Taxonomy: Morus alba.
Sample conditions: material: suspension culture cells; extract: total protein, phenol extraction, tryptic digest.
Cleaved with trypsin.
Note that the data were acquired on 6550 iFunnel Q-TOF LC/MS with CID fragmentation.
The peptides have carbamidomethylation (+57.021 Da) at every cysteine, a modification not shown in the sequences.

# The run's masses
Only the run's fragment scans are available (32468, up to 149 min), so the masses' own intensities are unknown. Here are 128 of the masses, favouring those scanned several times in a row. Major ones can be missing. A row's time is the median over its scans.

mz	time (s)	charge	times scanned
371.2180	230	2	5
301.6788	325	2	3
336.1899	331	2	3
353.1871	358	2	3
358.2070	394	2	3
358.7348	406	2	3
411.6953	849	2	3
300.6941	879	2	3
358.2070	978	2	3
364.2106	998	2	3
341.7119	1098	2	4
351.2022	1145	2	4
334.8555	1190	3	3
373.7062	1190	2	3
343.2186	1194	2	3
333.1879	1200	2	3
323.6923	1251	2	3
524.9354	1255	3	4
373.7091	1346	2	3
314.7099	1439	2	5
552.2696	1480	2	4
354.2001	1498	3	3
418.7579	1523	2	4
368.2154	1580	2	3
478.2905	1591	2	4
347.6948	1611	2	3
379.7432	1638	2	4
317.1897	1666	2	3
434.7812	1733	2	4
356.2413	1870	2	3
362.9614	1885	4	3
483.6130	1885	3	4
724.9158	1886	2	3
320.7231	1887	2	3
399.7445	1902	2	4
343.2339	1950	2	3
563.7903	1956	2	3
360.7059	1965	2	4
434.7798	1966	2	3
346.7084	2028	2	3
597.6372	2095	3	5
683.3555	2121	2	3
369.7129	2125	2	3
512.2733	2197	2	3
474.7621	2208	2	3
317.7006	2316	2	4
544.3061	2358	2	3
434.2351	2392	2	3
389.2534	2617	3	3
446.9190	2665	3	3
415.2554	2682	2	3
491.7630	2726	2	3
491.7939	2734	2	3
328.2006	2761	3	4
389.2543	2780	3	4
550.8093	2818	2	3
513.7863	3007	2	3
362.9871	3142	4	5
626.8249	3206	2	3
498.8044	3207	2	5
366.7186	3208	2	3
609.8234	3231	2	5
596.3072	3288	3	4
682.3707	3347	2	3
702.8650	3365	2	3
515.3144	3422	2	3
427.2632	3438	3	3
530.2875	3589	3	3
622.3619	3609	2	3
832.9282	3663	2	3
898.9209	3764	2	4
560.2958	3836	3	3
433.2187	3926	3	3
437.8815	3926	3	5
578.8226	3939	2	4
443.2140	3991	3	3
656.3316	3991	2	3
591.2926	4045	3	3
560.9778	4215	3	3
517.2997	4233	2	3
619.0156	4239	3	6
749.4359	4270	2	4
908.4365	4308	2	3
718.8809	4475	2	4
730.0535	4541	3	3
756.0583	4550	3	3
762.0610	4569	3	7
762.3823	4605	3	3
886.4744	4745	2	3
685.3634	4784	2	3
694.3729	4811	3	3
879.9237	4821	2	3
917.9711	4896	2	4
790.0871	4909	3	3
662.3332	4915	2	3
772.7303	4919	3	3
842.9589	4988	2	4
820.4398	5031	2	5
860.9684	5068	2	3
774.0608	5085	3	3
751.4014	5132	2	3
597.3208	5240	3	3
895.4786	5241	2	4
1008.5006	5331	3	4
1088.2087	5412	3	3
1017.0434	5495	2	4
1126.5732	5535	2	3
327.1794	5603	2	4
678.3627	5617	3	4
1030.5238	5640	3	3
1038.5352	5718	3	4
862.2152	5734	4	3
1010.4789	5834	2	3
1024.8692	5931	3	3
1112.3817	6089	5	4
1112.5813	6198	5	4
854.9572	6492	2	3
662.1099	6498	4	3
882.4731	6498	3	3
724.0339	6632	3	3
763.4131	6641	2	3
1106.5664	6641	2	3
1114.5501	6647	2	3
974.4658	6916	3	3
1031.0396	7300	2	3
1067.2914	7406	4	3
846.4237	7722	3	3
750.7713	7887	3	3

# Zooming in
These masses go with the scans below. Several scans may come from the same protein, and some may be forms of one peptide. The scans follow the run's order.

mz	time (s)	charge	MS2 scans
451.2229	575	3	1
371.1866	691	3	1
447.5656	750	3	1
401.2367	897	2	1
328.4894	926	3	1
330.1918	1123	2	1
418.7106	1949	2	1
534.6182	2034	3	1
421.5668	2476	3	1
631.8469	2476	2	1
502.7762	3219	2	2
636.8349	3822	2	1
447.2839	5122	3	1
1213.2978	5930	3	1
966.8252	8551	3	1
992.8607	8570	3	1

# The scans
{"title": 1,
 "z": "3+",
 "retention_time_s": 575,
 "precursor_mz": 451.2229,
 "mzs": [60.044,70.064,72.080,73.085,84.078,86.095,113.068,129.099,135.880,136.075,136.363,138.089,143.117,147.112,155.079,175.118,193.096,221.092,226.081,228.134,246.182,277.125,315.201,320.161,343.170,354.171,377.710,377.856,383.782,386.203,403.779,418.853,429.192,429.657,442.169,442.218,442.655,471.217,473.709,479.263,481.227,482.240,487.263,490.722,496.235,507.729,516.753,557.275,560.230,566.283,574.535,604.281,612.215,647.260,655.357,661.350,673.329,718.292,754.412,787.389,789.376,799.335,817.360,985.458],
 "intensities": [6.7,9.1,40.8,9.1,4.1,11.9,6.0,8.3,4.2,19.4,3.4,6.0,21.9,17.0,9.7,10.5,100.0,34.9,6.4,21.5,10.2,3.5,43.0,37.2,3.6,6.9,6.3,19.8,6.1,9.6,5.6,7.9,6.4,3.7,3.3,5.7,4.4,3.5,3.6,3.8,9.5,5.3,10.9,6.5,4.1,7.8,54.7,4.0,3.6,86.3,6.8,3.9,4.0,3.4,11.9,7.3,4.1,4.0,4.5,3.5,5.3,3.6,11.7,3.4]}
Call: GYVASSGLPDETR [0.70]
Protein: Large subunit GTPase 1-like protein (L484_016283, W9RQ15, Morus notabilis), if the peptide is right
Explained peaks:
| m/z | ion |
|---|---|
| 60.044 | imm(S) |
| 70.064 | imm(P) |
| 72.080 | imm(V) |
| 86.095 | imm(L/I) |
| 136.075 | imm(Y) |
| 175.118 | y(1)+ |
| 193.096 | a(2)+ |
| 221.092 | b(2)+ |
| 320.161 | b(3)+ |
| 377.856 | y(11)+++ |
| 481.227 | y(9)++ |
| 516.753 | y(10)++ |
| 557.275 | y(11)-H2O++ |
| 566.283 | y(11)++ |
| 604.281 | b(7)-H2O+ |
| 787.389 | y(7)+ |

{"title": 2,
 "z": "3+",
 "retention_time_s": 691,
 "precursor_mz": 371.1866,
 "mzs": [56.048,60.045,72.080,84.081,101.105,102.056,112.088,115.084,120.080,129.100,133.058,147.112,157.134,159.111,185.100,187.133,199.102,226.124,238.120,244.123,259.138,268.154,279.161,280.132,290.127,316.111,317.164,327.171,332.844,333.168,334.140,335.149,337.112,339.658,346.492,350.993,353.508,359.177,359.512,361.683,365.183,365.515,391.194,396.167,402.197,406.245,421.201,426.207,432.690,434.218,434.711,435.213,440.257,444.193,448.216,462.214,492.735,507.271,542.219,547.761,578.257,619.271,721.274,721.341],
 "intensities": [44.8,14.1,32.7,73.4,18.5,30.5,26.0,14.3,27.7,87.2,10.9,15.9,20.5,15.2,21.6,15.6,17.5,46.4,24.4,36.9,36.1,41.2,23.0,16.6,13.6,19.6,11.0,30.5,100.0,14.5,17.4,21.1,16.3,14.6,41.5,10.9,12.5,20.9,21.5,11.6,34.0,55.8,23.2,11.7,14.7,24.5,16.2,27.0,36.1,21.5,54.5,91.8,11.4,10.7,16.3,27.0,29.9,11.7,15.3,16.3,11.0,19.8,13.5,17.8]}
Call: DKFGEEMKK [0.99]
Protein: Adenosine kinase (L484_013051, W9SI26, Morus notabilis)
Explained peaks:
| m/z | ion |
|---|---|
| 84.081 | imm(K-NH3) |
| 101.105 | imm(K) |
| 120.080 | imm(F) |
| 129.100 | y(1)-H2O+ |
| 147.112 | y(1)+ |
| 316.111 | int GEE |
| 332.844 | y(8)+++ |
| 334.140 | int FGE |
| 365.183 | precursor-H2O+++ |
| 391.194 | b(3)+ |
| 406.245 | y(3)+ |
| 434.711 | y(7)++ |
| 448.216 | b(4)+ |

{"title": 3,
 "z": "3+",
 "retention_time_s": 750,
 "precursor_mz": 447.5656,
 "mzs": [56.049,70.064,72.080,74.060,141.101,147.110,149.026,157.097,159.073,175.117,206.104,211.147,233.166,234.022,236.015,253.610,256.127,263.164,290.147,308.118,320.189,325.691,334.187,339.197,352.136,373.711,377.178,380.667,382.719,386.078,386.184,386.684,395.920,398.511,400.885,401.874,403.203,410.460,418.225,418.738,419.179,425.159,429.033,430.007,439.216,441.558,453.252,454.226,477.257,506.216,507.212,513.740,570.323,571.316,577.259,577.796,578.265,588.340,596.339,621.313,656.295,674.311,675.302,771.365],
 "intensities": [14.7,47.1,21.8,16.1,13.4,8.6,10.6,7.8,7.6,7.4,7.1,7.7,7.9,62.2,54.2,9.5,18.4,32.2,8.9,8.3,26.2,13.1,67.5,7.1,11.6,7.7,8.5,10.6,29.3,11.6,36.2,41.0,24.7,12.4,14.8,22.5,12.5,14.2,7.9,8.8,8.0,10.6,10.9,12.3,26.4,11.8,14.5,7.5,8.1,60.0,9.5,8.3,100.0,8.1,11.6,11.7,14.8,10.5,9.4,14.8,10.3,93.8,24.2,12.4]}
Call: VSKPSAPPASEDR [0.99]
Protein: Acetyltransferase component of pyruvate dehydrogenase complex (L484_003223, W9QG40, Morus notabilis)
Explained peaks:
| m/z | ion |
|---|---|
| 70.064 | imm(P) |
| 72.080 | imm(V) |
| 175.117 | y(1)+ |
| 253.610 | y(4)++ |
| 256.127 | int PSA |
| 290.147 | y(2)+ |
| 334.187 | b(7)++ |
| 373.711 | b(8)-H2O++ |
| 377.178 | y(7)-H2O++ |
| 382.719 | b(8)++ |
| 386.184 | y(7)++ |
| 441.558 | precursor-H2O+++ |
| 506.216 | y(4)+ |
| 513.740 | y(10)++ |
| 570.323 | b(6)+ |
| 577.259 | y(5)+ |
| 577.796 | y(11)++ |
| 621.313 | y(12)++ |
| 656.295 | y(6)-H2O+ |
| 674.311 | y(6)+ |
| 771.365 | y(7)+ |

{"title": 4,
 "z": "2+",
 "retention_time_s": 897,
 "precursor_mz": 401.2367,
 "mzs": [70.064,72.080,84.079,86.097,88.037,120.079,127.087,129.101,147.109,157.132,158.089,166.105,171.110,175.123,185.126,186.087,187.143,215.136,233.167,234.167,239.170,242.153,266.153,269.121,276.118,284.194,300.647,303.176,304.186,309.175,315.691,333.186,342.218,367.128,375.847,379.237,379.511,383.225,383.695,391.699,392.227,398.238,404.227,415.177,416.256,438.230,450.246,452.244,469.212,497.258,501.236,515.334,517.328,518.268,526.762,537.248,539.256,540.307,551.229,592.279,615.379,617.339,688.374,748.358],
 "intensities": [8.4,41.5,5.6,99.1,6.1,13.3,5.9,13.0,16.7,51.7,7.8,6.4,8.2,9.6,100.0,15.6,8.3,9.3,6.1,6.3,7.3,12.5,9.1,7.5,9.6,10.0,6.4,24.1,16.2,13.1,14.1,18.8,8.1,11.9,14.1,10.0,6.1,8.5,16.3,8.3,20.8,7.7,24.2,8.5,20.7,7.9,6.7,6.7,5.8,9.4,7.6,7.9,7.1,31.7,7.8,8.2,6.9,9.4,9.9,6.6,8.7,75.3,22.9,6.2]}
Call: LAVNASAR [0.90]
Protein: Acetolactate synthase small subunit (L484_020364, W9RQN9, Morus notabilis)
Explained peaks:
| m/z | ion |
|---|---|
| 72.080 | imm(V) |
| 86.097 | imm(L/I) |
| 157.132 | a(2)+ |
| 158.089 | y(1)-NH3+ |
| 185.126 | b(2)+ |
| 186.087 | int NA |
| 284.194 | b(3)+ |
| 309.175 | y(6)++ |
| 333.186 | y(3)+ |
| 392.227 | precursor-H2O++ |
| 398.238 | b(4)+ |
| 404.227 | y(4)+ |
| 452.244 | b(5)-NH3+ |
| 501.236 | y(5)-NH3+ |
| 518.268 | y(5)+ |
| 617.339 | y(6)+ |
| 688.374 | y(7)+ |

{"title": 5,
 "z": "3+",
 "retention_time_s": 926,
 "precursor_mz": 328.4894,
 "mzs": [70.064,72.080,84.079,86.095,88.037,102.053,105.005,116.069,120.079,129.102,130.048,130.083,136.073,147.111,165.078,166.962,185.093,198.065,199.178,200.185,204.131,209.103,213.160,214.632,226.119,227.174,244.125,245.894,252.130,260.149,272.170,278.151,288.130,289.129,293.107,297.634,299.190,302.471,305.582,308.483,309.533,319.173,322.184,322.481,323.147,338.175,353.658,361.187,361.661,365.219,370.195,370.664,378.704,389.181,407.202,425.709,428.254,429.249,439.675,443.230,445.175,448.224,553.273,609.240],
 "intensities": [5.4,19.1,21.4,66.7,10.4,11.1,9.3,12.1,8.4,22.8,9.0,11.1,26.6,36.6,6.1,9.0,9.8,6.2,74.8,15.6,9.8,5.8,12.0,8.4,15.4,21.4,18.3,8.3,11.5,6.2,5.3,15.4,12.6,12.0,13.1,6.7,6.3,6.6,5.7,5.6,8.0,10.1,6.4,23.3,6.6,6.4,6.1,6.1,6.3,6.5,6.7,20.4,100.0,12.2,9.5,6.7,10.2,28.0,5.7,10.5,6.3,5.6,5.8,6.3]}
Relative to scan 2, this peptide measures about 128.09 Da lighter. The peaks in common include scan 2's b(4)+ and y(1)+. Moved by the same mass, divided by the ion's charge: scan 2's y(3)+ to 278.151 (y(2)+ here), y(7)++ to 370.664 (y(6)++ here).
Call: DKFGEEMK [0.99]
Protein: Adenosine kinase (L484_013051, W9SI26, Morus notabilis)
Explained peaks:
| m/z | ion |
|---|---|
| 84.079 | imm(K-NH3) |
| 88.037 | a(1)+ |
| 102.053 | imm(E) |
| 120.079 | imm(F) |
| 129.102 | y(1)-H2O+ |
| 130.083 | y(1)-NH3+ |
| 147.111 | y(1)+ |
| 226.119 | b(2)-H2O+ |
| 244.125 | b(2)+ |
| 278.151 | y(2)+ |
| 288.130 | y(5)-H2O++ |
| 289.129 | b(5)++ |
| 322.481 | precursor-H2O+++ |
| 353.658 | b(6)++ |
| 361.661 | y(6)-H2O++ |
| 370.664 | y(6)++ |
| 389.181 | y(3)-H2O+ |
| 407.202 | y(3)+ |
| 425.709 | y(7)-H2O++ |
| 448.224 | b(4)+ |

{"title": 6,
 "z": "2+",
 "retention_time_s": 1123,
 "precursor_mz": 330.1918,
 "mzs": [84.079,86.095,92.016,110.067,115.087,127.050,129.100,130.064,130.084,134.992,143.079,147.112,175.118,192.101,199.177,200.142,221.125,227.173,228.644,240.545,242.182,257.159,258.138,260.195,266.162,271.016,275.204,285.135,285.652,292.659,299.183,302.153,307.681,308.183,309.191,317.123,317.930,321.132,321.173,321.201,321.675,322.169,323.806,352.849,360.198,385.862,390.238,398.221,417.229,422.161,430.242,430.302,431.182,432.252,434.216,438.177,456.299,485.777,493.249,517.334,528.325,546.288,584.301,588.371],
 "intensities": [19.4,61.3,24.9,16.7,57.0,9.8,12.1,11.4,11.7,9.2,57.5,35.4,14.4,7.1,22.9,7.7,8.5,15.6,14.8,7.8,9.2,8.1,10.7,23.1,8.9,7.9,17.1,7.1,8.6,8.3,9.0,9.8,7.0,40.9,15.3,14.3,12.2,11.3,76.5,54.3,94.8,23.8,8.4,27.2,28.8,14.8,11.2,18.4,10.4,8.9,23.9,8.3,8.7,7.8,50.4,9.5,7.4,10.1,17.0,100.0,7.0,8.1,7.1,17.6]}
Call: unassigned

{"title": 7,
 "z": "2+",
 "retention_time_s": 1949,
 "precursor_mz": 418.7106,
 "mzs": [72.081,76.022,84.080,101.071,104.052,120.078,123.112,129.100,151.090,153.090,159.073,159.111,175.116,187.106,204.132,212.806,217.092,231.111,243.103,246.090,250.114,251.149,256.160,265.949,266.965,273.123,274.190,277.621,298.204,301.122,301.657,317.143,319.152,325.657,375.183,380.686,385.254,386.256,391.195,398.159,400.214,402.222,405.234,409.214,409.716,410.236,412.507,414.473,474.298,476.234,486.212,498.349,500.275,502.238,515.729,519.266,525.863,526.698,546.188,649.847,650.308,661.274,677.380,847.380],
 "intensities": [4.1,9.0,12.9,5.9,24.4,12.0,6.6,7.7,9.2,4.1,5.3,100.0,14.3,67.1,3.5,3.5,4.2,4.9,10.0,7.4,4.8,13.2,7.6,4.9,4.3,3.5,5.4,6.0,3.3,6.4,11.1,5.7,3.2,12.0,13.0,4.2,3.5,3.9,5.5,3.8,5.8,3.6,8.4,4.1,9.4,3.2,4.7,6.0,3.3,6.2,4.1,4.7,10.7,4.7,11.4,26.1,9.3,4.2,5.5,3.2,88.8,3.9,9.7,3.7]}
Call: SVMNMVR [0.95]
Protein: Response to desiccation 29B protein (A0A6G8IRU5, Morus alba)
Explained peaks:
| m/z | ion |
|---|---|
| 72.081 | imm(V) |
| 104.052 | imm(M) |
| 159.111 | a(2)+ |
| 175.116 | y(1)+ |
| 187.106 | b(2)+ |
| 246.090 | int MN |
| 274.190 | y(2)+ |
| 317.143 | y(5)-NH3++ |
| 325.657 | y(5)++ |
| 405.234 | y(3)+ |
| 502.238 | y(4)-NH3+ |
| 519.266 | y(4)+ |
| 650.308 | y(5)+ |

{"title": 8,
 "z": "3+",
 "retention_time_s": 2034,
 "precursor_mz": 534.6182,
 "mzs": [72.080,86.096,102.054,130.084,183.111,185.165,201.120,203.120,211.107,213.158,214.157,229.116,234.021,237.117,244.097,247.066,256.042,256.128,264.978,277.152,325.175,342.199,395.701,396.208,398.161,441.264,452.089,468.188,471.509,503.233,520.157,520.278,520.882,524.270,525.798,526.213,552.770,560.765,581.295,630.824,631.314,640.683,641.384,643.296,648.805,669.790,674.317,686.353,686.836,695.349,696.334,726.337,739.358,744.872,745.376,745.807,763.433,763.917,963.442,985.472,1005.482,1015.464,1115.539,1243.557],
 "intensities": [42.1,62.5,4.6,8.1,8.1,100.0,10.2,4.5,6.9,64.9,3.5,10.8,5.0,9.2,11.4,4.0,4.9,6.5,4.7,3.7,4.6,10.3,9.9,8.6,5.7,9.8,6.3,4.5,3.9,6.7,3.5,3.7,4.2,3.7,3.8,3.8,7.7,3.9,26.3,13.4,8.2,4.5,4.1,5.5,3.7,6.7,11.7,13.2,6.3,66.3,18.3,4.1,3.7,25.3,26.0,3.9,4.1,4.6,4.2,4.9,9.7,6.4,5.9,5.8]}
Call: IVEVGVSEERVEEK [0.90]
Protein: Translocase of chloroplast 120 (L484_024969, W9QKE7, Morus notabilis)
Explained peaks:
| m/z | ion |
|---|---|
| 72.080 | imm(V) |
| 86.096 | imm(L/I) |
| 102.054 | imm(E) |
| 130.084 | y(1)-NH3+ |
| 185.165 | a(2)+ |
| 201.120 | int VE-CO |
| 211.107 | int VE-H2O |
| 213.158 | b(2)+ |
| 229.116 | int VE |
| 342.199 | b(3)+ |
| 441.264 | b(4)+ |
| 503.233 | y(8)++ |
| 552.770 | y(9)++ |
| 581.295 | y(10)++ |
| 630.824 | y(11)++ |
| 686.353 | y(12)-H2O++ |
| 686.836 | y(12)-NH3++ |
| 695.349 | y(12)++ |
| 744.872 | y(13)++ |
| 745.376 | y(13)++ M+1 |
| 1005.482 | y(8)+ |

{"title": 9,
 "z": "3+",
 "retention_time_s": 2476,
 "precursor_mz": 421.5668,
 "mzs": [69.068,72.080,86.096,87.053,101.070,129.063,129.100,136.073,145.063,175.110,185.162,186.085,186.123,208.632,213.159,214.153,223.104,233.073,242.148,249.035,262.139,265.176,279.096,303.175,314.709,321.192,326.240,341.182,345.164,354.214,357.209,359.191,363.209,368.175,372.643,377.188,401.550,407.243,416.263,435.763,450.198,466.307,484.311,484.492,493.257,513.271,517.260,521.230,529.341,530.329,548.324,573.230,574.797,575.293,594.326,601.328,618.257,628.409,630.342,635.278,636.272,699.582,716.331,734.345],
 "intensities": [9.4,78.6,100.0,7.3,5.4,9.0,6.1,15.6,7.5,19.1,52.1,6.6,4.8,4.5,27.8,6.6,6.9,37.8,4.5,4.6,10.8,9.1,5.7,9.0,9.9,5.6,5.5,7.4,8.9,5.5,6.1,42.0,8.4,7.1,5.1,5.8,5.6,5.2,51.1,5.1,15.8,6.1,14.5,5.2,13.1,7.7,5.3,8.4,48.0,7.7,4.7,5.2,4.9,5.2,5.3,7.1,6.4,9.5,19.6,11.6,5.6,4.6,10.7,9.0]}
Call: AGSYAANVIIQR [0.99]
Protein: Adenosine kinase (L484_013051, W9SI26, Morus notabilis)
Explained peaks:
| m/z | ion |
|---|---|
| 72.080 | imm(V) |
| 86.096 | imm(L/I) |
| 101.070 | a(2)+ |
| 129.063 | b(2)+ |
| 136.073 | imm(Y) |
| 185.162 | int VI-CO |
| 186.085 | int AN |
| 208.632 | y(3)++ |
| 213.159 | int VI |
| 214.153 | int IQ-CO |
| 242.148 | int IQ |
| 265.176 | y(4)++ |
| 303.175 | y(2)+ |
| 314.709 | y(5)++ |
| 326.240 | int VII |
| 407.243 | y(7)++ |
| 416.263 | y(3)+ |
| 450.198 | b(5)+ |
| 521.230 | b(6)+ |
| 529.341 | y(4)+ |
| 618.257 | b(7)-NH3+ |
| 628.409 | y(5)+ |
| 635.278 | b(7)+ |
| 716.331 | b(8)-H2O+ |
| 734.345 | b(8)+ |

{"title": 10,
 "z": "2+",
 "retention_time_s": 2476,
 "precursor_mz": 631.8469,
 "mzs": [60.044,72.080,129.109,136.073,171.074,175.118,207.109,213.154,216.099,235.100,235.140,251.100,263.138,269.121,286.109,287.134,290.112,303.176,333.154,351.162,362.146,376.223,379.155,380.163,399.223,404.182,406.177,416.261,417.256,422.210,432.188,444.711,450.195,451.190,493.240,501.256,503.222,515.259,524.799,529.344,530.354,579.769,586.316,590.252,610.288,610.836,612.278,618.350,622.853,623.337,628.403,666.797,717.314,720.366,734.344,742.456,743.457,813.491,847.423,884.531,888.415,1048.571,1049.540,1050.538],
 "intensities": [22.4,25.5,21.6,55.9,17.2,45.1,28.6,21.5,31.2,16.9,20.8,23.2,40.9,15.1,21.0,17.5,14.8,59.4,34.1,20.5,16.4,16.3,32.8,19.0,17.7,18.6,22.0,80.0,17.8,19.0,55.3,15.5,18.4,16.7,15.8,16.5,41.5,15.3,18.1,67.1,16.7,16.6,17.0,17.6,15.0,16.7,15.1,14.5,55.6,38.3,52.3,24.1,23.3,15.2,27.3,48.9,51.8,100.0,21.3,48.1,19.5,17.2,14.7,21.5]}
The same neutral mass as scan 9, in a different charge state and at about the same time. Shared peaks include scan 9's b(5)+, b(8)+, y(2)+, y(3)+, y(4)+ and y(5)+.
Call: AGSYAANVIIQR [0.99]
Protein: Adenosine kinase (L484_013051, W9SI26, Morus notabilis)
Explained peaks:
| m/z | ion |
|---|---|
| 60.044 | imm(S) |
| 72.080 | imm(V) |
| 136.073 | imm(Y) |
| 175.118 | y(1)+ |
| 216.099 | b(3)+ |
| 251.100 | int SY |
| 303.176 | y(2)+ |
| 351.162 | a(4)+ |
| 379.155 | b(4)+ |
| 416.261 | y(3)+ |
| 432.188 | b(5)-H2O+ |
| 450.195 | b(5)+ |
| 503.222 | b(6)-H2O+ |
| 529.344 | y(4)+ |
| 623.337 | precursor-NH3++ |
| 628.403 | y(5)+ |
| 717.314 | b(8)-NH3+ |
| 734.344 | b(8)+ |
| 742.456 | y(6)+ |
| 813.491 | y(7)+ |
| 847.423 | b(9)+ |
| 884.531 | y(8)+ |

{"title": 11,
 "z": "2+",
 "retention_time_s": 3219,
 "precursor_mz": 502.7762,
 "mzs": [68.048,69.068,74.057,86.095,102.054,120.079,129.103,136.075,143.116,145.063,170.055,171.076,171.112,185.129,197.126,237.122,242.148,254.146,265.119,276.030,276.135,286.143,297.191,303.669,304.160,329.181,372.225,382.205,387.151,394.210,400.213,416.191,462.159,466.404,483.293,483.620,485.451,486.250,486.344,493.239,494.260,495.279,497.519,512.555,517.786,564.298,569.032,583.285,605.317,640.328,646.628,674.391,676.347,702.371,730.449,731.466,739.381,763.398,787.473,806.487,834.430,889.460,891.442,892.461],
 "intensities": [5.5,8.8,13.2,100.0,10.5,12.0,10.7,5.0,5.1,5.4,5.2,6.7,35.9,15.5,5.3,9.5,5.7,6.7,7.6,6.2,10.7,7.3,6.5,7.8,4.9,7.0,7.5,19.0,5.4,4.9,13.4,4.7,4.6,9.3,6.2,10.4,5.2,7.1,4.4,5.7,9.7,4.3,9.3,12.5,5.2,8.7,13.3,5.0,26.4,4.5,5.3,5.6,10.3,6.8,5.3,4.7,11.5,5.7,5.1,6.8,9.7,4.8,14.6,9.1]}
Call: LGASAPFWR [0.90]
Protein: Acetolactate synthase small subunit (L484_020364, W9RQN9, Morus notabilis)
Explained peaks:
| m/z | ion |
|---|---|
| 86.095 | imm(L/I) |
| 120.079 | imm(F) |
| 143.116 | a(2)+ |
| 171.112 | b(2)+ |
| 242.148 | b(3)+ |
| 329.181 | b(4)+ |
| 372.225 | a(5)+ |
| 382.205 | y(6)++ |
| 400.213 | b(5)+ |
| 494.260 | precursor-NH3++ |
| 605.317 | y(4)+ |
| 676.347 | y(5)+ |
| 763.398 | y(6)+ |
| 834.430 | y(7)+ |
| 891.442 | y(8)+ |

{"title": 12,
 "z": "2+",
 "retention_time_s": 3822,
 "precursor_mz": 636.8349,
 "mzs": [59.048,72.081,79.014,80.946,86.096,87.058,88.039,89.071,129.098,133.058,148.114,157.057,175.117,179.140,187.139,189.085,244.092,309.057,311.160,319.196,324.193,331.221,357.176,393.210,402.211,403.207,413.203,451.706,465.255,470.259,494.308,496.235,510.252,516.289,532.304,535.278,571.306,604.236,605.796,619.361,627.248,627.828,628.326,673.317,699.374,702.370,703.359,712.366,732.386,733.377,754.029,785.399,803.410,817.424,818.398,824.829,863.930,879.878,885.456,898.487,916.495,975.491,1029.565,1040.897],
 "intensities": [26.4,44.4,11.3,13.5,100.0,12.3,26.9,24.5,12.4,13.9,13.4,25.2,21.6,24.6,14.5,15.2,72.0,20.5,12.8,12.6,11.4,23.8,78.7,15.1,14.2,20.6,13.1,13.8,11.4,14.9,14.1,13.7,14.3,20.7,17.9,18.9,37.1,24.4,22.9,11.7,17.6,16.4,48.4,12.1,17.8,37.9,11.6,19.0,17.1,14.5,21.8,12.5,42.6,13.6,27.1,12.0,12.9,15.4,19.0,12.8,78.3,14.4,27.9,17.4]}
Call: NEILTWINNR [0.90]
Protein: Protein ATEB1 homolog 2 (L484_005306, W9QQ60, Morus notabilis)
Explained peaks:
| m/z | ion |
|---|---|
| 86.096 | imm(L/I) |
| 175.117 | y(1)+ |
| 244.092 | b(2)+ |
| 357.176 | b(3)+ |
| 393.210 | y(6)-H2O++ |
| 402.211 | y(6)++ |
| 403.207 | y(3)+ |
| 470.259 | b(4)+ |
| 516.289 | y(4)+ |
| 571.306 | b(5)+ |
| 627.828 | precursor-H2O++ |
| 628.326 | precursor-NH3++ |
| 702.370 | y(5)+ |
| 785.399 | y(6)-H2O+ |
| 803.410 | y(6)+ |
| 898.487 | y(7)-H2O+ |
| 916.495 | y(7)+ |
| 1029.565 | y(8)+ |

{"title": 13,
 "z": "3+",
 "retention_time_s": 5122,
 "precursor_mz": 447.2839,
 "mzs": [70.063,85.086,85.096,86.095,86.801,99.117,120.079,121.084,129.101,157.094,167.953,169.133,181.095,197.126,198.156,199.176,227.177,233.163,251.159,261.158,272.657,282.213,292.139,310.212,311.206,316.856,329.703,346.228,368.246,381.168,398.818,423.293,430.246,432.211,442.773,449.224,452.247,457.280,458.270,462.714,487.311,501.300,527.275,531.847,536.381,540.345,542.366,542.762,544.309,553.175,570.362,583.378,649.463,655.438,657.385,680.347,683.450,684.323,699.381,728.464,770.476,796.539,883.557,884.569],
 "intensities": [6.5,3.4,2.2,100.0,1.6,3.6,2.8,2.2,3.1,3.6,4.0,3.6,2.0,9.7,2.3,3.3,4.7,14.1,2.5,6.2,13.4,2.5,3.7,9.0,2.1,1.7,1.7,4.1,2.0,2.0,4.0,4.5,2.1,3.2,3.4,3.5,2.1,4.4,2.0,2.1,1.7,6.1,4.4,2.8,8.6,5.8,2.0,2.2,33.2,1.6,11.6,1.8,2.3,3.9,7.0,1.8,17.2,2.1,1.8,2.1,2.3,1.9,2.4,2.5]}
Call: LFPVILLPK(carb)EK [0.60]; else LFPVILLPKEK(carb) [0.30]
Localization is not certain.
Protein: Adenosine kinase (L484_013051, W9SI26, Morus notabilis)
Explained peaks for the first candidate:
| m/z | ion |
|---|---|
| 70.063 | imm(P) |
| 86.095 | imm(L/I) |
| 120.079 | imm(F) |
| 129.101 | y(1)-H2O+ |
| 169.133 | int PV-CO |
| 197.126 | int PV |
| 227.177 | int IL |
| 233.163 | a(2)+ |
| 261.158 | b(2)+ |
| 272.657 | y(4)++ |
| 310.212 | int PVI |
| 423.293 | int PVIL |
| 457.280 | b(4)+ |
| 527.275 | y(4)-NH3+ |
| 536.381 | int PVILL |
| 540.345 | y(9)++ |
| 542.366 | a(5)+ |
| 544.309 | y(4)+ |
| 570.362 | b(5)+ |
| 657.385 | y(5)+ |
| 683.450 | b(6)+ |
| 770.476 | y(6)+ |
| 796.539 | b(7)+ |
| 883.557 | y(7)+ |

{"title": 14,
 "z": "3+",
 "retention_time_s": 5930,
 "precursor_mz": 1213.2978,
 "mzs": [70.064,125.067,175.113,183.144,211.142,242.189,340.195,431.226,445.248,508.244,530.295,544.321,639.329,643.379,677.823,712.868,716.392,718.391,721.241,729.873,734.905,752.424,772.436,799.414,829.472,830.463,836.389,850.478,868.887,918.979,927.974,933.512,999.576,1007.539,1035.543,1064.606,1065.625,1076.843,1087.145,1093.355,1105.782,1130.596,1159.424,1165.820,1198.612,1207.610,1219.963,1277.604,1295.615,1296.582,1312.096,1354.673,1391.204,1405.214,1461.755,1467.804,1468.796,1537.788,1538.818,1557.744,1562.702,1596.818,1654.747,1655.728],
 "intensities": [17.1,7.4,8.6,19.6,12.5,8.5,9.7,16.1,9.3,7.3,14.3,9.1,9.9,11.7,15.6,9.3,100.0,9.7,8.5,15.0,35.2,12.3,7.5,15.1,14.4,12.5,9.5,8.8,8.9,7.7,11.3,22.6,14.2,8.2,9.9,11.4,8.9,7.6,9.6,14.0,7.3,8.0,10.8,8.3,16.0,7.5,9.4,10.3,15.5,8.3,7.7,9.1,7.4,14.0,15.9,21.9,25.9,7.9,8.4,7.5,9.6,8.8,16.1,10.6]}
Call: IVGLHQTTTIGSTDITDTWEPLEEGLLPLETTR picked at isotope +1 [0.90]
Protein: Alba-like protein C9orf23-like protein (L484_014323, W9RBV5, Morus notabilis)
Explained peaks:
| m/z | ion |
|---|---|
| 70.064 | imm(P) |
| 242.189 | a(3)+ |
| 639.329 | int PLEEGL |
| 712.868 | b(14)++ |
| 716.392 | y(6)+ |
| 829.472 | y(7)+ |
| 850.478 | b(8)+ |
| 918.979 | b(18)-H2O++ |
| 927.974 | b(18)++ |
| 933.512 | b(9)-H2O+ |
| 999.576 | y(9)+ |
| 1064.606 | b(10)+ |
| 1467.804 | y(13)+ |
| 1468.796 | y(13)+ M+1 |
| 1596.818 | y(14)+ |

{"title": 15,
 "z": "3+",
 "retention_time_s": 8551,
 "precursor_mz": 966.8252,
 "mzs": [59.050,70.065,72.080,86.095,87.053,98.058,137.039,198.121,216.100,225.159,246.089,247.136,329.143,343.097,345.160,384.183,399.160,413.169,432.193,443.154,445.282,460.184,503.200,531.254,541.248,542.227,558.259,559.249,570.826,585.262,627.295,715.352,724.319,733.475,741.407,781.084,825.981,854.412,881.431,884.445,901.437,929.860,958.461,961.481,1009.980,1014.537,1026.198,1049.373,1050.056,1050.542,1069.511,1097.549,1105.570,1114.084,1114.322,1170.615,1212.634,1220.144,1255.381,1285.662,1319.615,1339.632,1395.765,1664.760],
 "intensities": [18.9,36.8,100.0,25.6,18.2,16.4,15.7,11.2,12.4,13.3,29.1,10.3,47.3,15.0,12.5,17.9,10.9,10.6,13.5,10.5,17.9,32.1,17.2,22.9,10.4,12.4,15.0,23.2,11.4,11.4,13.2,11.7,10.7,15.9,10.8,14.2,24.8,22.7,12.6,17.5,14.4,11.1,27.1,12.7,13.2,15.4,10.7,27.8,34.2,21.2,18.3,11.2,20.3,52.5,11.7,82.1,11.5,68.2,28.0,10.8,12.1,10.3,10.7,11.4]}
Call: VDNMVIQAIFLLDTLDKD(me)VNSFSMR [0.25]; else VDNMVIQAIFLLDTLDK(me)DVNSFSMR [0.05]
Localization is not certain.
Protein: Nucleolar protein 56 (L484_002679, W9S8K9, Morus notabilis), if the peptide is right
Explained peaks for the first candidate:
| m/z | ion |
|---|---|
| 72.080 | imm(V) |
| 86.095 | imm(L/I) |
| 246.089 | int NM |
| 329.143 | b(3)+ |
| 345.160 | int NMV |
| 432.193 | a(4)+ |
| 443.154 | b(4)-NH3+ |
| 445.282 | int AIFL |
| 460.184 | b(4)+ |
| 531.254 | a(5)+ |
| 541.248 | b(5)-H2O+ |
| 542.227 | b(5)-NH3+ |
| 559.249 | b(5)+ |
| 627.295 | y(5)+ |
| 724.319 | y(6)-NH3+ |
| 854.412 | b(8)-NH3+ |
| 884.445 | y(15)++ |
| 1014.537 | y(17)++ |
| 1050.056 | y(18)++ |
| 1097.549 | y(9)+ |
| 1105.570 | y(19)-NH3++ |
| 1114.084 | y(19)++ |
| 1170.615 | y(20)++ |
| 1220.144 | y(21)++ |
| 1285.662 | y(22)++ |

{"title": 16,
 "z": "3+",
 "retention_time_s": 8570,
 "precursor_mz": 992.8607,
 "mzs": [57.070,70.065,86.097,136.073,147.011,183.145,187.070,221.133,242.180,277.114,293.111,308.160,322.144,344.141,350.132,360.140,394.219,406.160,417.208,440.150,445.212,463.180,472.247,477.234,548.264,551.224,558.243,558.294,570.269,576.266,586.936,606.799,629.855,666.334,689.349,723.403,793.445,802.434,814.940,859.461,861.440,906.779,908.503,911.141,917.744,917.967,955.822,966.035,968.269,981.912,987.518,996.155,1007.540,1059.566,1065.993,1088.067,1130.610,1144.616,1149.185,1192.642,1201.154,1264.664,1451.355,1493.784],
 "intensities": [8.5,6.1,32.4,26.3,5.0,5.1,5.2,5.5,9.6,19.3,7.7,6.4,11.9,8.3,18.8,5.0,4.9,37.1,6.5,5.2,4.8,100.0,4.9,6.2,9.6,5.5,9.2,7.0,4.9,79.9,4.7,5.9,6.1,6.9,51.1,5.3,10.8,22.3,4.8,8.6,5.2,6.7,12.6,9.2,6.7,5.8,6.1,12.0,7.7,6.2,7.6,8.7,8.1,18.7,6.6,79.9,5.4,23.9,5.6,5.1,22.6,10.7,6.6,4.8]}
Call: (ac)-AYEGILLGMGNPLLDISAVVDEEFLKK [0.90]
Protein: Adenosine kinase (L484_013051, W9SI26, Morus notabilis)
Explained peaks:
| m/z | ion |
|---|---|
| 70.065 | imm(P) |
| 86.097 | imm(L/I) |
| 187.070 | int EG |
| 277.114 | b(2)+ |
| 293.111 | int YE |
| 350.132 | int YEG |
| 406.160 | b(3)+ |
| 463.180 | b(4)+ |
| 576.266 | b(5)+ |
| 689.349 | b(6)+ |
| 793.445 | y(6)+ |
| 802.434 | b(7)+ |
| 859.461 | b(8)+ |
| 908.503 | y(16)++ |
| 1007.540 | y(8)+ |
| 1059.566 | y(19)++ |
| 1088.067 | y(20)++ |
| 1144.616 | y(21)++ |
| 1192.642 | y(22)-NH3++ |
| 1201.154 | y(22)++ |
| 1264.664 | y(11)+ |

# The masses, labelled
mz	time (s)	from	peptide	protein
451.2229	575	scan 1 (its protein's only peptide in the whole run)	GYVASSGLPDETR (uncertain)	Large subunit GTPase 1-like protein (W9RQ15), if the peptide is right (rests on one peptide)
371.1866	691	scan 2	DKFGEEMKK	Adenosine kinase (W9SI26)
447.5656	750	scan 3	VSKPSAPPASEDR	Acetyltransferase component of pyruvate dehydrogenase complex (W9QG40)
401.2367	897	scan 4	LAVNASAR	Acetolactate synthase small subunit (W9RQN9)
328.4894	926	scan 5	DKFGEEMK	Adenosine kinase (W9SI26)
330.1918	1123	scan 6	unknown	-
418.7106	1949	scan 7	SVMNMVR	Response to desiccation 29B protein (A0A6G8IRU5)
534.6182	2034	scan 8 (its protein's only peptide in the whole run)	IVEVGVSEERVEEK	Translocase of chloroplast 120 (W9QKE7) (rests on one peptide)
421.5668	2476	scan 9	AGSYAANVIIQR	Adenosine kinase (W9SI26)
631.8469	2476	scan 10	AGSYAANVIIQR	Adenosine kinase (W9SI26)
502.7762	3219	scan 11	LGASAPFWR	Acetolactate synthase small subunit (W9RQN9)
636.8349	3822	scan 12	NEILTWINNR	Protein ATEB1 homolog 2 (W9QQ60)
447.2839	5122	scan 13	LFPVILLPK(carb)EK (site uncertain)	Adenosine kinase (W9SI26)
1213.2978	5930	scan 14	IVGLHQTTTIGSTDITDTWEPLEEGLLPLETTR picked at isotope +1	Alba-like protein C9orf23-like protein (W9RBV5)
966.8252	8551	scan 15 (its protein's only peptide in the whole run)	VDNMVIQAIFLLDTLDKD(me)VNSFSMR (only a guess)	Nucleolar protein 56 (W9S8K9), if the peptide is right (rests on one peptide)
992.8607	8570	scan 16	(ac)-AYEGILLGMGNPLLDISAVVDEEFLKK	Adenosine kinase (W9SI26)

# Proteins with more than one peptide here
- Scans 2, 5, 9, 10, 13 and 16: 5 peptides of Adenosine kinase (L484_013051, W9SI26, Morus notabilis). These scans cover residues 2-28, 90-98, 277-287 and 318-329 of its 341 residues.
- Scans 4 and 11: 2 peptides of Acetolactate synthase small subunit (L484_020364, W9RQN9, Morus notabilis). These scans cover residues 187-195 and 325-332 of its 401 residues.